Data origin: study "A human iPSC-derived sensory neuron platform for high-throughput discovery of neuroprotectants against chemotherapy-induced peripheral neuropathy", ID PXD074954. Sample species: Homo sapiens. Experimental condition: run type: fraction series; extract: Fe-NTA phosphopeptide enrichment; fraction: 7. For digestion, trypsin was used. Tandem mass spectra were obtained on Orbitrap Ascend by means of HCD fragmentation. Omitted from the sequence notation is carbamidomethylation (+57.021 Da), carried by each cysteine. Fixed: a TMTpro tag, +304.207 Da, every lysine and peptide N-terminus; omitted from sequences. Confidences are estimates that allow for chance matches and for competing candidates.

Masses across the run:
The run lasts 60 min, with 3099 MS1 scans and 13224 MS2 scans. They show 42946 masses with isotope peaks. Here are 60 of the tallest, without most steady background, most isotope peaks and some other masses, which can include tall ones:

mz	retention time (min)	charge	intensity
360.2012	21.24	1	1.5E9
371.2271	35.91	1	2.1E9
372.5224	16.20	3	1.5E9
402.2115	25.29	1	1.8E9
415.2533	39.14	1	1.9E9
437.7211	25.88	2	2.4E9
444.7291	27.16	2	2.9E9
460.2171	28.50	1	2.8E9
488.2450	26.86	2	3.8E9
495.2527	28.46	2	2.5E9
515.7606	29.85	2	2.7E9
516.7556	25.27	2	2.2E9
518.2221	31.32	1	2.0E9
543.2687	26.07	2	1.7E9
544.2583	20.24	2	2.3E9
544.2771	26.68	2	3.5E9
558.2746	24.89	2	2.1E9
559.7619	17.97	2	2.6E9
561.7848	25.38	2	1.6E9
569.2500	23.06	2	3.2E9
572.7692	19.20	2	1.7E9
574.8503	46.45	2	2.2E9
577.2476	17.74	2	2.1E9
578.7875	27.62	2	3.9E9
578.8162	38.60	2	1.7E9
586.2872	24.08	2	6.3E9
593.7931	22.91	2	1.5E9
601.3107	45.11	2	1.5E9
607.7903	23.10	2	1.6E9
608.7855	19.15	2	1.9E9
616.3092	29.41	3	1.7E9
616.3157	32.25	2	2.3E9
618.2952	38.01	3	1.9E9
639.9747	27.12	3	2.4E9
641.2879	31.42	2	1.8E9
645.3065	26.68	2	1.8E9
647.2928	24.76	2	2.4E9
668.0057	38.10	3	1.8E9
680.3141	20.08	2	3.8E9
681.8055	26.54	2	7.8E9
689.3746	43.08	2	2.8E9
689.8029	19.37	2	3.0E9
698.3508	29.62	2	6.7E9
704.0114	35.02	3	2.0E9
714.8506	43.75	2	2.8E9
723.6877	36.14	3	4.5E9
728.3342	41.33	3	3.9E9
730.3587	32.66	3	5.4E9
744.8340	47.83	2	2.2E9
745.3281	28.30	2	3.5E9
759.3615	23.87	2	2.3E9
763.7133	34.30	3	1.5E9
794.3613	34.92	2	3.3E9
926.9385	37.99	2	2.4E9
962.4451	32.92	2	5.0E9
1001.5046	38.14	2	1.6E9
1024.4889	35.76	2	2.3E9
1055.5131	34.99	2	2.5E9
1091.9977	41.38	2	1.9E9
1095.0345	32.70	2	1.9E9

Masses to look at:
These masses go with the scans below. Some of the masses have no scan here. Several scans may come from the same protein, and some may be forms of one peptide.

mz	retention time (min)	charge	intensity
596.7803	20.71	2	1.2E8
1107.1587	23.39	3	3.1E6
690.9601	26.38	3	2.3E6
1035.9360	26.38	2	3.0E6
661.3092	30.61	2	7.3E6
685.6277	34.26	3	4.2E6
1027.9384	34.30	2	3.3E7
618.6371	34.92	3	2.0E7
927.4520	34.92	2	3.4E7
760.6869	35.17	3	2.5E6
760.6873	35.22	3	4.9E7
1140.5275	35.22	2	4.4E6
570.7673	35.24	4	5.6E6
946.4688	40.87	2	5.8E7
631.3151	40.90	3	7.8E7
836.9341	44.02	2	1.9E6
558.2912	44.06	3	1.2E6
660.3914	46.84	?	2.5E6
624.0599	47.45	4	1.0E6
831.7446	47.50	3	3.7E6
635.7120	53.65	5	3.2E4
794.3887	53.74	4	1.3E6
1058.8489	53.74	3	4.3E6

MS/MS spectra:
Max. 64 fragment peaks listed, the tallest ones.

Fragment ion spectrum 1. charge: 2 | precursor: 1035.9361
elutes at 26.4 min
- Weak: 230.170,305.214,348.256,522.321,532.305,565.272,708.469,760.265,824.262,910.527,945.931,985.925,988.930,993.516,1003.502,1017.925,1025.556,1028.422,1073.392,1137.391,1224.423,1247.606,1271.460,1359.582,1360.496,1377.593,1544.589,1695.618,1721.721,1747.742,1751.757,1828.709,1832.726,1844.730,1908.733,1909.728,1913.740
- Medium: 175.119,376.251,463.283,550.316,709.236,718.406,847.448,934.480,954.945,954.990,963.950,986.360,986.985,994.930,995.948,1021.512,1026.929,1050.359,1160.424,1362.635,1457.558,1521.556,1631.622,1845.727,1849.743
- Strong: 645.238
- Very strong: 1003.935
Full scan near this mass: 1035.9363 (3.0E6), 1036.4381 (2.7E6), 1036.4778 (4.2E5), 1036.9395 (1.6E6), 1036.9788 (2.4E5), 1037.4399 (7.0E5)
Proposed peptides: {"ASSPAESSPEDSGY(+79.97)M(+15.99)R": "high"}
Protein: Insulin receptor substrate 2 (IRS2, Q9Y4H2)
Explained peaks:
- y_1, 175.119
- intact tag, 305.214
- a_1, 348.256
- b_1, 376.251
- b_2, 463.283
- a_3, 522.321
- b_3-H2O, 532.305
- b_3, 550.316
- y_5-CH4SO, 645.238
- y_5, 709.236
- b_5, 718.406
- y_6-CH4SO, 760.265
- y_6, 824.262
- b_6, 847.448
- b_7, 934.480
- y_8-CH4SO, 986.360
- a_8, 993.516
- b_8-H2O, 1003.502
- precursor-CH4SO²⁺, 1003.935
- b_8, 1021.512
- precursor-H2O²⁺, 1026.929
- y_8, 1050.359
- y_9-CH4SO, 1073.392
- y_9, 1137.391
- y_10-CH4SO, 1160.424
- y_10, 1224.423
- b_10, 1247.606
- y_12-CH4SO, 1360.496
- b_11, 1362.635
- y_13-CH4SO, 1457.558
- y_13, 1521.556
- y_14-CH4SO, 1544.589
- y_15-CH4SO, 1631.622
- y_15, 1695.618

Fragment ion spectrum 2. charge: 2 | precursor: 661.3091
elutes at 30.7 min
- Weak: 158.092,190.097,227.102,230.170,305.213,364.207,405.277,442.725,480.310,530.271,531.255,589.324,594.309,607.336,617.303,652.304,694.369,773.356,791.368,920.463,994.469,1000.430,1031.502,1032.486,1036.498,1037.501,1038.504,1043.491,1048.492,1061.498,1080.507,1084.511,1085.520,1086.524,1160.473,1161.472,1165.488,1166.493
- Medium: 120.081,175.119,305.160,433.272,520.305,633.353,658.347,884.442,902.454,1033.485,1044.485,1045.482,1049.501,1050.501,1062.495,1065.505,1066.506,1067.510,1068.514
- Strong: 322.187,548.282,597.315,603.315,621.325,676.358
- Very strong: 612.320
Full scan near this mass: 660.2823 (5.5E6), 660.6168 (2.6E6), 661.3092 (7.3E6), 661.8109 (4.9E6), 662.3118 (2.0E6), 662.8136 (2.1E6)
Proposed peptides: {"QSSS(+79.97)PEFR": "high"}
Protein: E3 ubiquitin-protein ligase Topors (TOPORS, Q9NS56)
Explained peaks:
- F immonium, 120.081
- y_1-NH3, 158.092
- y_1, 175.119
- internal PE, 227.102
- y_2-NH3, 305.160
- intact tag, 305.213
- y_2, 322.187
- a_1, 405.277
- b_1, 433.272
- b_2, 520.305
- y_4-H2O, 530.271
- y_4-NH3, 531.255
- y_4, 548.282
- b_3-H2O, 589.324
- b_3, 607.336
- precursor-H3PO4²⁺, 612.320
- y_5-H3PO4, 617.303
- precursor-H2O²⁺, 652.304
- b_4-H3PO4, 676.358
- y_7-H3PO4, 791.368
- b_6-H3PO4, 902.454
- b_6, 1000.430

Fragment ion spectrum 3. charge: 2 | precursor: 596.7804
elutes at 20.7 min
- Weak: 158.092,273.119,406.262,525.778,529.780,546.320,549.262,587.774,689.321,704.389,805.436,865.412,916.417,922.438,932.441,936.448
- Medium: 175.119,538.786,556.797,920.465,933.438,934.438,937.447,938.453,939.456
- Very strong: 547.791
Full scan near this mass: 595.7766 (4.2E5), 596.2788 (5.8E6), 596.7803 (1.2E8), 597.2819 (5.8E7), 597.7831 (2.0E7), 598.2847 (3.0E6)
Proposed peptides: {"TAS(+79.97)TGTDR": "fairly high"}
Protein: E3 ubiquitin-protein ligase Topors (TOPORS, Q9NS56)
Explained peaks:
- y_1-NH3, 158.092
- y_1, 175.119
- y_2-NH3, 273.119
- b_1, 406.262
- b_3-H3PO4, 546.320
- precursor-H3PO4²⁺, 547.791
- y_5, 549.262
- precursor-H2O²⁺, 587.774
- y_7-H3PO4, 689.321
- b_5-H3PO4, 704.389
- b_6-H3PO4, 805.436
- b_7-H3PO4, 920.465

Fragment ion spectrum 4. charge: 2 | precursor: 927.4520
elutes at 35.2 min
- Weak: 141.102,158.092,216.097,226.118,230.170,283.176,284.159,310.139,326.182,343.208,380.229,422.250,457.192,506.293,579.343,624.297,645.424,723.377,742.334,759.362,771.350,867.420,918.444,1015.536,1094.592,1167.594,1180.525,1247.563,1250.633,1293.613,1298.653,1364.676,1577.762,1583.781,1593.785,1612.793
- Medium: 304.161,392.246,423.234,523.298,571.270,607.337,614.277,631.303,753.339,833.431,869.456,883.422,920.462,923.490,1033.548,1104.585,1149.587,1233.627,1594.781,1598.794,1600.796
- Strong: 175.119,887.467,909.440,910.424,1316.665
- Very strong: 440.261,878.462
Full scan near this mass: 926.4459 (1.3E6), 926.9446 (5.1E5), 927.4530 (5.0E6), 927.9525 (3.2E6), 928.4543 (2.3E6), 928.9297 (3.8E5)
Proposed peptides: {"SNTPESIAET(+79.97)PPAR": "high"}
Protein: Insulin receptor substrate 2 (IRS2, Q9Y4H2)
Explained peaks:
- y_1-NH3, 158.092
- y_1, 175.119
- internal NT, 216.097
- y_3-NH3, 326.182
- y_3, 343.208
- b_1, 392.246
- y_4-H2O, 422.250
- y_4-NH3, 423.234
- y_4, 440.261
- b_2, 506.293
- y_5-H3PO4, 523.298
- a_3, 579.343
- b_3, 607.337
- y_7-H3PO4, 723.377
- b_5, 833.431
- precursor-H3PO4²⁺, 878.462
- precursor-H2O²⁺, 918.444
- b_6, 920.462
- y_9-H3PO4, 923.490
- b_7-H2O, 1015.536
- b_7, 1033.548
- b_8, 1104.585
- y_11-H3PO4, 1149.587
- b_9, 1233.627
- y_11, 1247.563
- y_12-H3PO4, 1250.633
- b_10-H3PO4, 1316.665
- y_13-H3PO4, 1364.676

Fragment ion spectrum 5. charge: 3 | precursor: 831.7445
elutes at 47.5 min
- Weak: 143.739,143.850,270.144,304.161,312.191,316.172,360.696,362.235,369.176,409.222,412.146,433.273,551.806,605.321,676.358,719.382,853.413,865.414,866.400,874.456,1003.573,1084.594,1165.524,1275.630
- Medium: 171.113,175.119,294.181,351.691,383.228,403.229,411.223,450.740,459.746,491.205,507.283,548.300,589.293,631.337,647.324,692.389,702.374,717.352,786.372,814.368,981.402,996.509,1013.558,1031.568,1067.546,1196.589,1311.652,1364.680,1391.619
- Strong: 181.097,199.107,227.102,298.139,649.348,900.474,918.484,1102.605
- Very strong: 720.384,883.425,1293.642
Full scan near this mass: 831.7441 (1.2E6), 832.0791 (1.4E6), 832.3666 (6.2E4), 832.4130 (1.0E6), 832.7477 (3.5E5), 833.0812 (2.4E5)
Proposed peptides: {"GADTAPTLAPEALPS(+79.97)QGEVER": "high"}
Protein: Proline-, glutamic acid- and leucine-rich protein 1 (PELP1, Q8IZL8)
Explained peaks:
- internal PT-CO, 171.113
- y_1, 175.119
- internal PT-H2O, 181.097
- internal PT, 199.107
- internal PE, 227.102
- internal TAP, 270.144
- internal PTL-H2O, 294.181
- internal APE, 298.139
- y_2, 304.161
- internal PTL, 312.191
- b_1, 362.235
- internal APEA, 369.176
- internal APTL, 383.228
- y_3, 403.229
- internal LAPE, 411.223
- b_2, 433.273
- y_8²⁺, 491.205
- b_3, 548.300
- y_5, 589.293
- b_4-H2O, 631.337
- y_12-H3PO4²⁺, 647.324
- b_4, 649.348
- a_5, 692.389
- b_5-H2O, 702.374
- y_6, 717.352
- b_5, 720.384
- y_7-H3PO4, 786.372
- y_8-H3PO4, 883.425
- b_7-H2O, 900.474
- b_7, 918.484
- y_8, 981.402
- y_9-H3PO4, 996.509
- a_8, 1003.573
- b_8-H2O, 1013.558
- b_8, 1031.568
- y_10-H3PO4, 1067.546
- b_9-H2O, 1084.594
- b_9, 1102.605
- y_10, 1165.524
- y_11-H3PO4, 1196.589
- y_12-H3PO4, 1293.642
- y_13-H3PO4, 1364.680
- y_12, 1391.619

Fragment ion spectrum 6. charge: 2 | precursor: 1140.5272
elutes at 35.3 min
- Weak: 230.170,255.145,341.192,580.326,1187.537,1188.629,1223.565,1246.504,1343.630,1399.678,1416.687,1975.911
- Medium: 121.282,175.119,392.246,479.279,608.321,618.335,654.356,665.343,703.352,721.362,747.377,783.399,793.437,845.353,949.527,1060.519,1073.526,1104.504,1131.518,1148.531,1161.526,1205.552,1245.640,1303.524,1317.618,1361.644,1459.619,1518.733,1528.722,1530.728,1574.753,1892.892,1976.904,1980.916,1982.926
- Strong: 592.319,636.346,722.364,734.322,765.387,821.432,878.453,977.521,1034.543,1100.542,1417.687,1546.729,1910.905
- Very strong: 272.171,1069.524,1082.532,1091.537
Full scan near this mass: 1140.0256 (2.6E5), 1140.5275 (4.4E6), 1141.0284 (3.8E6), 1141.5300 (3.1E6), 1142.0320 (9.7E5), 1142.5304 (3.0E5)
Proposed peptides: {"SSEGGVGVGPGGGDEPPTS(+79.97)PR": "high"}
Protein: Insulin receptor substrate 2 (IRS2, Q9Y4H2)
Explained peaks:
- y_1, 175.119
- y_2-NH3, 255.145
- y_2, 272.171
- y_3-H3PO4, 341.192
- b_1, 392.246
- b_2, 479.279
- a_3, 580.326
- b_3, 608.321
- y_6-H3PO4, 636.346
- b_4, 665.343
- b_5, 722.364
- y_6, 734.322
- y_7-H3PO4, 765.387
- a_6, 793.437
- b_6, 821.432
- y_7-H2O, 845.353
- b_7, 878.453
- a_8, 949.527
- b_8, 977.521
- b_9, 1034.543
- precursor-H3PO4²⁺, 1091.537
- precursor-H2O²⁺, 1131.518
- y_12-H3PO4, 1148.531
- y_13-H3PO4, 1205.552
- b_12, 1245.640
- y_12, 1246.504
- y_13, 1303.524
- y_15-H3PO4, 1361.644
- b_14-H2O, 1399.678
- b_14, 1417.687
- y_15, 1459.619
- a_15, 1518.733
- b_15-H2O, 1528.722
- b_15, 1546.729
- y_18-H3PO4, 1574.753
- b_19-H3PO4, 1910.905

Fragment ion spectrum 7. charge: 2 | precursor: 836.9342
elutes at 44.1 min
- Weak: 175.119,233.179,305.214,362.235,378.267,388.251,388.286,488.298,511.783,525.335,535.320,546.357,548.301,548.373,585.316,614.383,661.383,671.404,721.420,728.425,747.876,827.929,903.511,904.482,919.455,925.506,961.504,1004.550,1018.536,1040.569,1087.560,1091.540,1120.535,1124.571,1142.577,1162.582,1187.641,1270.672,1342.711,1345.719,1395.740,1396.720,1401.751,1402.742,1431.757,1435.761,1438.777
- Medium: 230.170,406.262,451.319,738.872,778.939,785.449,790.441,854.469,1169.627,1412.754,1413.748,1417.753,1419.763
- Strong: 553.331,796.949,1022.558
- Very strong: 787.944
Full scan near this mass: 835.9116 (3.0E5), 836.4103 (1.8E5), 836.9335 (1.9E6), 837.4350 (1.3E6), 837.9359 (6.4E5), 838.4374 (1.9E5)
Proposed peptides: {"TFPAS(+79.97)GGGYK": "high"}
Protein: Insulin receptor substrate 2 (IRS2, Q9Y4H2)
Explained peaks:
- intact tag, 305.214
- a_1, 378.267
- b_1, 406.262
- y_1, 451.319
- y_8-H3PO4²⁺, 511.783
- a_2, 525.335
- b_2-H2O, 535.320
- b_2, 553.331
- y_9-H3PO4²⁺, 585.316
- y_2, 614.383
- y_3, 671.404
- b_4, 721.420
- y_4, 728.425
- y_5, 785.449
- precursor-H3PO4²⁺, 787.944
- b_5-H3PO4, 790.441
- precursor-H2O²⁺, 827.929
- y_6-H3PO4, 854.469
- b_7-H3PO4, 904.482
- y_7-H3PO4, 925.506
- b_8-H3PO4, 961.504
- y_8-H3PO4, 1022.558
- y_8, 1120.535
- b_9-H3PO4, 1124.571
- y_9-H3PO4, 1169.627

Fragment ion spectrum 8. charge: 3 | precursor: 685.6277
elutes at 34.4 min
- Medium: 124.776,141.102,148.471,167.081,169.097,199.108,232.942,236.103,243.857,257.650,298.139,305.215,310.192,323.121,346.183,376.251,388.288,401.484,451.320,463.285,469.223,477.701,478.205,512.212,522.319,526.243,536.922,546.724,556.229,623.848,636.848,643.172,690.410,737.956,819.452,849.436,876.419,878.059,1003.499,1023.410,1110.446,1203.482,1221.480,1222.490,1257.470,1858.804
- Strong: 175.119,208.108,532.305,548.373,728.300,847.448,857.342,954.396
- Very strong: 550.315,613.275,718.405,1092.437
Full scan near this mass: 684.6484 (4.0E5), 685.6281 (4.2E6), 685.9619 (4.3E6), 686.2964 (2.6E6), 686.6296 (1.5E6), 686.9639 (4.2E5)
Relative to scan 1, the neutral mass is about 16.00 Da lighter. Recurring here: that scan's b_1, b_2, b_3, b_5, b_6 and y_1.
Proposed peptides: {"ASSPAESS(+79.97)PEDSGYMR": "high"}
Protein: Insulin receptor substrate 2 (IRS2, Q9Y4H2)
Explained peaks:
- internal PA-CO, 141.102
- internal PA, 169.097
- y_1, 175.119
- y_5-H2O²⁺, 298.139
- intact tag, 305.215
- b_1, 376.251
- b_2, 463.285
- y_3, 469.223
- y_8²⁺, 477.701
- y_9-H3PO4²⁺, 512.212
- a_3, 522.319
- y_4, 526.243
- b_3-H2O, 532.305
- b_3, 550.315
- y_5, 613.275
- a_5, 690.410
- b_5, 718.405
- y_6, 728.300
- a_6, 819.452
- b_6, 847.448
- y_7, 857.342
- y_8, 954.396
- b_8-H3PO4, 1003.499
- y_9-H3PO4, 1023.410
- y_10-H3PO4, 1110.446

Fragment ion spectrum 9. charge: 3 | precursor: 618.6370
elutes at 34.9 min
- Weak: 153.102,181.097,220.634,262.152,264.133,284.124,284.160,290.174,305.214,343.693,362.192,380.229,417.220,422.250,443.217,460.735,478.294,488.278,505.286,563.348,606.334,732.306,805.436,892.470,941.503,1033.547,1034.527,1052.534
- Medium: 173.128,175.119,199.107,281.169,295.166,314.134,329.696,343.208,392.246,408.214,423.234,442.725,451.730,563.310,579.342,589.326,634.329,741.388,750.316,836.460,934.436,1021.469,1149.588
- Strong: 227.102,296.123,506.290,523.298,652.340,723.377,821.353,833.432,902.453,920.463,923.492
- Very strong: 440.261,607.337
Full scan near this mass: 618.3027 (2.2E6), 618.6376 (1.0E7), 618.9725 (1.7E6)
Same neutral mass as scan 4, in a different charge state and at about the same time. Recurring here: scan 4's b_2, b_3, b_5, b_6, b_7, y_1, y_3 and y_4.
Proposed peptides: {"SNTPESIAET(+79.97)PPAR": "high"}
Protein: Insulin receptor substrate 2 (IRS2, Q9Y4H2)
Explained peaks:
- y_1, 175.119
- internal TP-H2O, 181.097
- internal TP, 199.107
- y_4²⁺, 220.634
- internal PE, 227.102
- y_5-H3PO4²⁺, 262.152
- internal PES-H2O, 296.123
- intact tag, 305.214
- internal PES, 314.134
- y_3, 343.208
- y_7-H3PO4²⁺, 362.192
- b_1, 392.246
- y_4-H2O, 422.250
- y_4-NH3, 423.234
- y_4, 440.261
- a_2, 478.294
- b_2-H2O, 488.278
- b_2, 506.290
- y_5-H3PO4, 523.298
- a_3, 579.342
- b_3-H2O, 589.326
- b_3, 607.337
- y_6-H3PO4, 652.340
- y_7-H3PO4, 723.377
- y_6-H2O, 732.306
- y_6, 750.316
- a_5, 805.436
- y_7, 821.353
- b_5, 833.432
- y_8-H3PO4, 836.460
- a_6, 892.470
- b_6-H2O, 902.453
- b_6, 920.463
- y_9-H3PO4, 923.492
- y_8, 934.436
- y_9, 1021.469
- b_7, 1033.547
- y_10-H3PO4, 1052.534
- y_11-H3PO4, 1149.588

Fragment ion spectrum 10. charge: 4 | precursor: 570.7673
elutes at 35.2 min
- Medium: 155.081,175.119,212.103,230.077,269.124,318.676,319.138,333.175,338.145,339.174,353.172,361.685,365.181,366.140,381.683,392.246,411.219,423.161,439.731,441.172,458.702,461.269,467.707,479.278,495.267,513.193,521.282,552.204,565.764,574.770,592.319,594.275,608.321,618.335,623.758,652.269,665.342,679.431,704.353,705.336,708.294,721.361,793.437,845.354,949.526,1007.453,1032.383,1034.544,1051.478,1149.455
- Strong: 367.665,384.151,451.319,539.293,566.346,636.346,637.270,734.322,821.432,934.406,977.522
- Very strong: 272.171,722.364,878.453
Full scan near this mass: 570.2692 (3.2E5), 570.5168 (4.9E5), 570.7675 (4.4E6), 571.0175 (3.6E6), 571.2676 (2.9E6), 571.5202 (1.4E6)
The same neutral mass as scan 6, at another charge and at about the same time. Recurring here: that scan's b_5, b_6, b_7, b_8, b_9, y_1, y_2 and y_6.
Proposed peptides: {"SSEGGVGVGPGGGDEPPTS(+79.97)PR": "fairly high", "SSEGGVGVGPGGGDEPPT(+79.97)SPR": "very low"}
The fragments leave the site open.
Protein: Insulin receptor substrate 2 (IRS2, Q9Y4H2)
Explained peaks for the first candidate:
- internal GP, 155.081
- y_1, 175.119
- internal GPG, 212.103
- internal GGD, 230.077
- internal GPGG, 269.124
- y_2, 272.171
- y_6-H3PO4²⁺, 318.676
- y_5²⁺, 319.138
- y_6²⁺, 367.665
- internal PGGGD, 384.151
- b_1, 392.246
- b_2-H2O, 461.269
- b_2, 479.278
- internal PGGGDE, 513.193
- y_5-H3PO4, 539.293
- y_12-H3PO4²⁺, 574.770
- b_3, 608.321
- y_12²⁺, 623.758
- y_6-H3PO4, 636.346
- y_5, 637.270
- y_13²⁺, 652.269
- b_4, 665.342
- b_5-H2O, 704.353
- b_5, 722.364
- y_6, 734.322
- a_6, 793.437
- b_6, 821.432
- y_7-H2O, 845.354
- b_7, 878.453
- a_8, 949.526
- b_8, 977.522
- b_9, 1034.544
- y_11-H3PO4, 1051.478
- y_11, 1149.455

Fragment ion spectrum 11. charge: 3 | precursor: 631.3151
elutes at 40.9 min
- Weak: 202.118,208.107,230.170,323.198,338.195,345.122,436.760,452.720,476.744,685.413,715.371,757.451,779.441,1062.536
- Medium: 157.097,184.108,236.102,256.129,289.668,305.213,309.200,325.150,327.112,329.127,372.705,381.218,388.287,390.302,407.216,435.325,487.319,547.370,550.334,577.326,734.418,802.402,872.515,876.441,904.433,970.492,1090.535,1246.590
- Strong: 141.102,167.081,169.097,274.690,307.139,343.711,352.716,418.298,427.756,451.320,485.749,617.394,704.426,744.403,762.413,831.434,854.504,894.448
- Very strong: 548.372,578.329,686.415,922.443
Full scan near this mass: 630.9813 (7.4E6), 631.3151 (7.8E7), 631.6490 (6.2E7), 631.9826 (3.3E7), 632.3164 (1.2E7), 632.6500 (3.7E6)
Proposed peptides: {"LCPSCPASS(+79.97)PK": "high"}
Protein: Insulin receptor substrate 2 (IRS2, Q9Y4H2)
Explained peaks:
- internal PA-CO, 141.102
- internal PA, 169.097
- internal PAS, 256.129
- y_2²⁺, 274.690
- intact tag, 305.213
- y_3-H3PO4²⁺, 309.200
- internal CPS-H2O, 327.112
- internal CPA, 329.127
- internal CPS, 345.122
- y_4-H3PO4²⁺, 352.716
- a_1, 390.302
- b_1, 418.298
- y_6-H3PO4²⁺, 436.760
- y_1, 451.320
- y_6-H2O²⁺, 476.744
- y_6²⁺, 485.749
- y_2, 548.372
- a_2, 550.334
- b_2, 578.329
- y_3-H3PO4, 617.394
- y_4-H3PO4, 704.426
- y_3, 715.371
- a_4, 734.418
- b_4-H2O, 744.403
- b_4, 762.413
- y_4, 802.402
- y_6-H3PO4, 872.515
- a_5, 894.448
- b_5-H2O, 904.433
- b_5, 922.443
- y_6, 970.492
- a_7, 1062.536
- b_7, 1090.535
- b_9-H3PO4, 1246.590

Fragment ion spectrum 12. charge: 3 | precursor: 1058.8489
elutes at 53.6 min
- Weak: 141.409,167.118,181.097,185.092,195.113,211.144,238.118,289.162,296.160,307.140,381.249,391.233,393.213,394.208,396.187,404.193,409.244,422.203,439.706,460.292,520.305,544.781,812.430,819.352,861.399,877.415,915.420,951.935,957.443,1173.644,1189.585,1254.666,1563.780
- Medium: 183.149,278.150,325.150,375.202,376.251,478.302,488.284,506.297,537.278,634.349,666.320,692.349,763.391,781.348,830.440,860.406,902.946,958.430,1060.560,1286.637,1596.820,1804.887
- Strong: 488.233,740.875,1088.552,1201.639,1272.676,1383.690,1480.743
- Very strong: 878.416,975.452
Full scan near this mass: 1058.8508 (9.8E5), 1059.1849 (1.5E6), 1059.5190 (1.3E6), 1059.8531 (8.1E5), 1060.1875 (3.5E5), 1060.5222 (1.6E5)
Proposed peptides: {"AGSNEDPILAPSGT(+79.97)PPPTIPPDETFGGR": "fairly high", "AGSNEDPILAPS(+79.97)GTPPPTIPPDETFGGR": "very low"}
The fragments leave the site open.
Protein: Proline-, glutamic acid- and leucine-rich protein 1 (PELP1, Q8IZL8)
Explained peaks for the first candidate:
- internal PP-CO, 167.118
- internal PI-CO, 183.149
- internal PS, 185.092
- internal PP, 195.113
- internal PI, 211.144
- internal PPT-H2O, 278.150
- y_3, 289.162
- internal PPT, 296.160
- y_6-NH3²⁺, 325.150
- b_1, 376.251
- internal PPPT, 393.213
- internal PPTI, 409.244
- y_8²⁺, 439.706
- y_9²⁺, 488.233
- internal PPPTI, 506.297
- b_3, 520.305
- y_5, 537.278
- b_4, 634.349
- y_6, 666.320
- y_13²⁺, 692.349
- y_14²⁺, 740.875
- b_5, 763.391
- y_7, 781.348
- b_6-H2O, 860.406
- b_6-NH3, 861.399
- b_6, 878.416
- y_18-H3PO4²⁺, 902.946
- y_18²⁺, 951.935
- a_8, 1060.560
- b_8, 1088.552
- a_9, 1173.644
- y_11, 1189.585
- b_9, 1201.639
- b_10-H2O, 1254.666
- b_10, 1272.676
- y_12, 1286.637
- y_13, 1383.690
- y_14, 1480.743
- y_15-H3PO4, 1563.780
- b_14-H3PO4, 1596.820
- y_18-H3PO4, 1804.887

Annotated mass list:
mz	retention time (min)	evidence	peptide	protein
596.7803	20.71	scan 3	TAS(+79.97)TGTDR	TOPORS
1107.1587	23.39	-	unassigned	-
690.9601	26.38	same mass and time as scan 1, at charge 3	ASSPAESSPEDSGY(+79.97)M(+15.99)R	IRS2
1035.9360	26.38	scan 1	ASSPAESSPEDSGY(+79.97)M(+15.99)R	IRS2
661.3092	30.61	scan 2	QSSS(+79.97)PEFR	TOPORS
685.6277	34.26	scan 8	ASSPAESS(+79.97)PEDSGYMR	IRS2
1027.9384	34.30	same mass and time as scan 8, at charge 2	ASSPAESS(+79.97)PEDSGYMR	IRS2
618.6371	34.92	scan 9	SNTPESIAET(+79.97)PPAR	IRS2
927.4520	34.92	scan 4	SNTPESIAET(+79.97)PPAR	IRS2
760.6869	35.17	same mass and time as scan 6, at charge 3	SSEGGVGVGPGGGDEPPTS(+79.97)PR	IRS2
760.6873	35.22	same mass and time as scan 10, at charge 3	SSEGGVGVGPGGGDEPPTS(+79.97)PR (site uncertain)	IRS2
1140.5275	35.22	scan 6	SSEGGVGVGPGGGDEPPTS(+79.97)PR	IRS2
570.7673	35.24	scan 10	SSEGGVGVGPGGGDEPPTS(+79.97)PR (site uncertain)	IRS2
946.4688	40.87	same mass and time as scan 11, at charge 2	LCPSCPASS(+79.97)PK	IRS2
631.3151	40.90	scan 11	LCPSCPASS(+79.97)PK	IRS2
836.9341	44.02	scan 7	TFPAS(+79.97)GGGYK	IRS2
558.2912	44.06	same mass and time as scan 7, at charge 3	TFPAS(+79.97)GGGYK	IRS2
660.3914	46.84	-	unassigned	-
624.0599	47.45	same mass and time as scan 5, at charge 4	GADTAPTLAPEALPS(+79.97)QGEVER	PELP1
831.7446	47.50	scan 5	GADTAPTLAPEALPS(+79.97)QGEVER	PELP1
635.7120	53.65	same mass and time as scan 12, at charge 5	AGSNEDPILAPSGT(+79.97)PPPTIPPDETFGGR (site uncertain)	PELP1
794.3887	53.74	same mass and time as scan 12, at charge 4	AGSNEDPILAPSGT(+79.97)PPPTIPPDETFGGR (site uncertain)	PELP1
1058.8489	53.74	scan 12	AGSNEDPILAPSGT(+79.97)PPPTIPPDETFGGR (site uncertain)	PELP1

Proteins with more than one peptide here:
- Scans 1, 4, 6, 7, 8, 9, 10 and 11: 5 peptides of Insulin receptor substrate 2 (IRS2, Q9Y4H2). These scans cover residues 518-531, 612-622, 719-744 and 1185-1205 of its 1338 residues.
- Scans 2 and 3: 2 peptides of E3 ubiquitin-protein ligase Topors (TOPORS, Q9NS56). These scans cover residues 733-740 and 779-786 of its 1045 residues.
- Scans 5 and 12: 2 peptides of Proline-, glutamic acid- and leucine-rich protein 1 (PELP1, Q8IZL8). These scans cover residues 732-759 and 1019-1039 of its 1130 residues.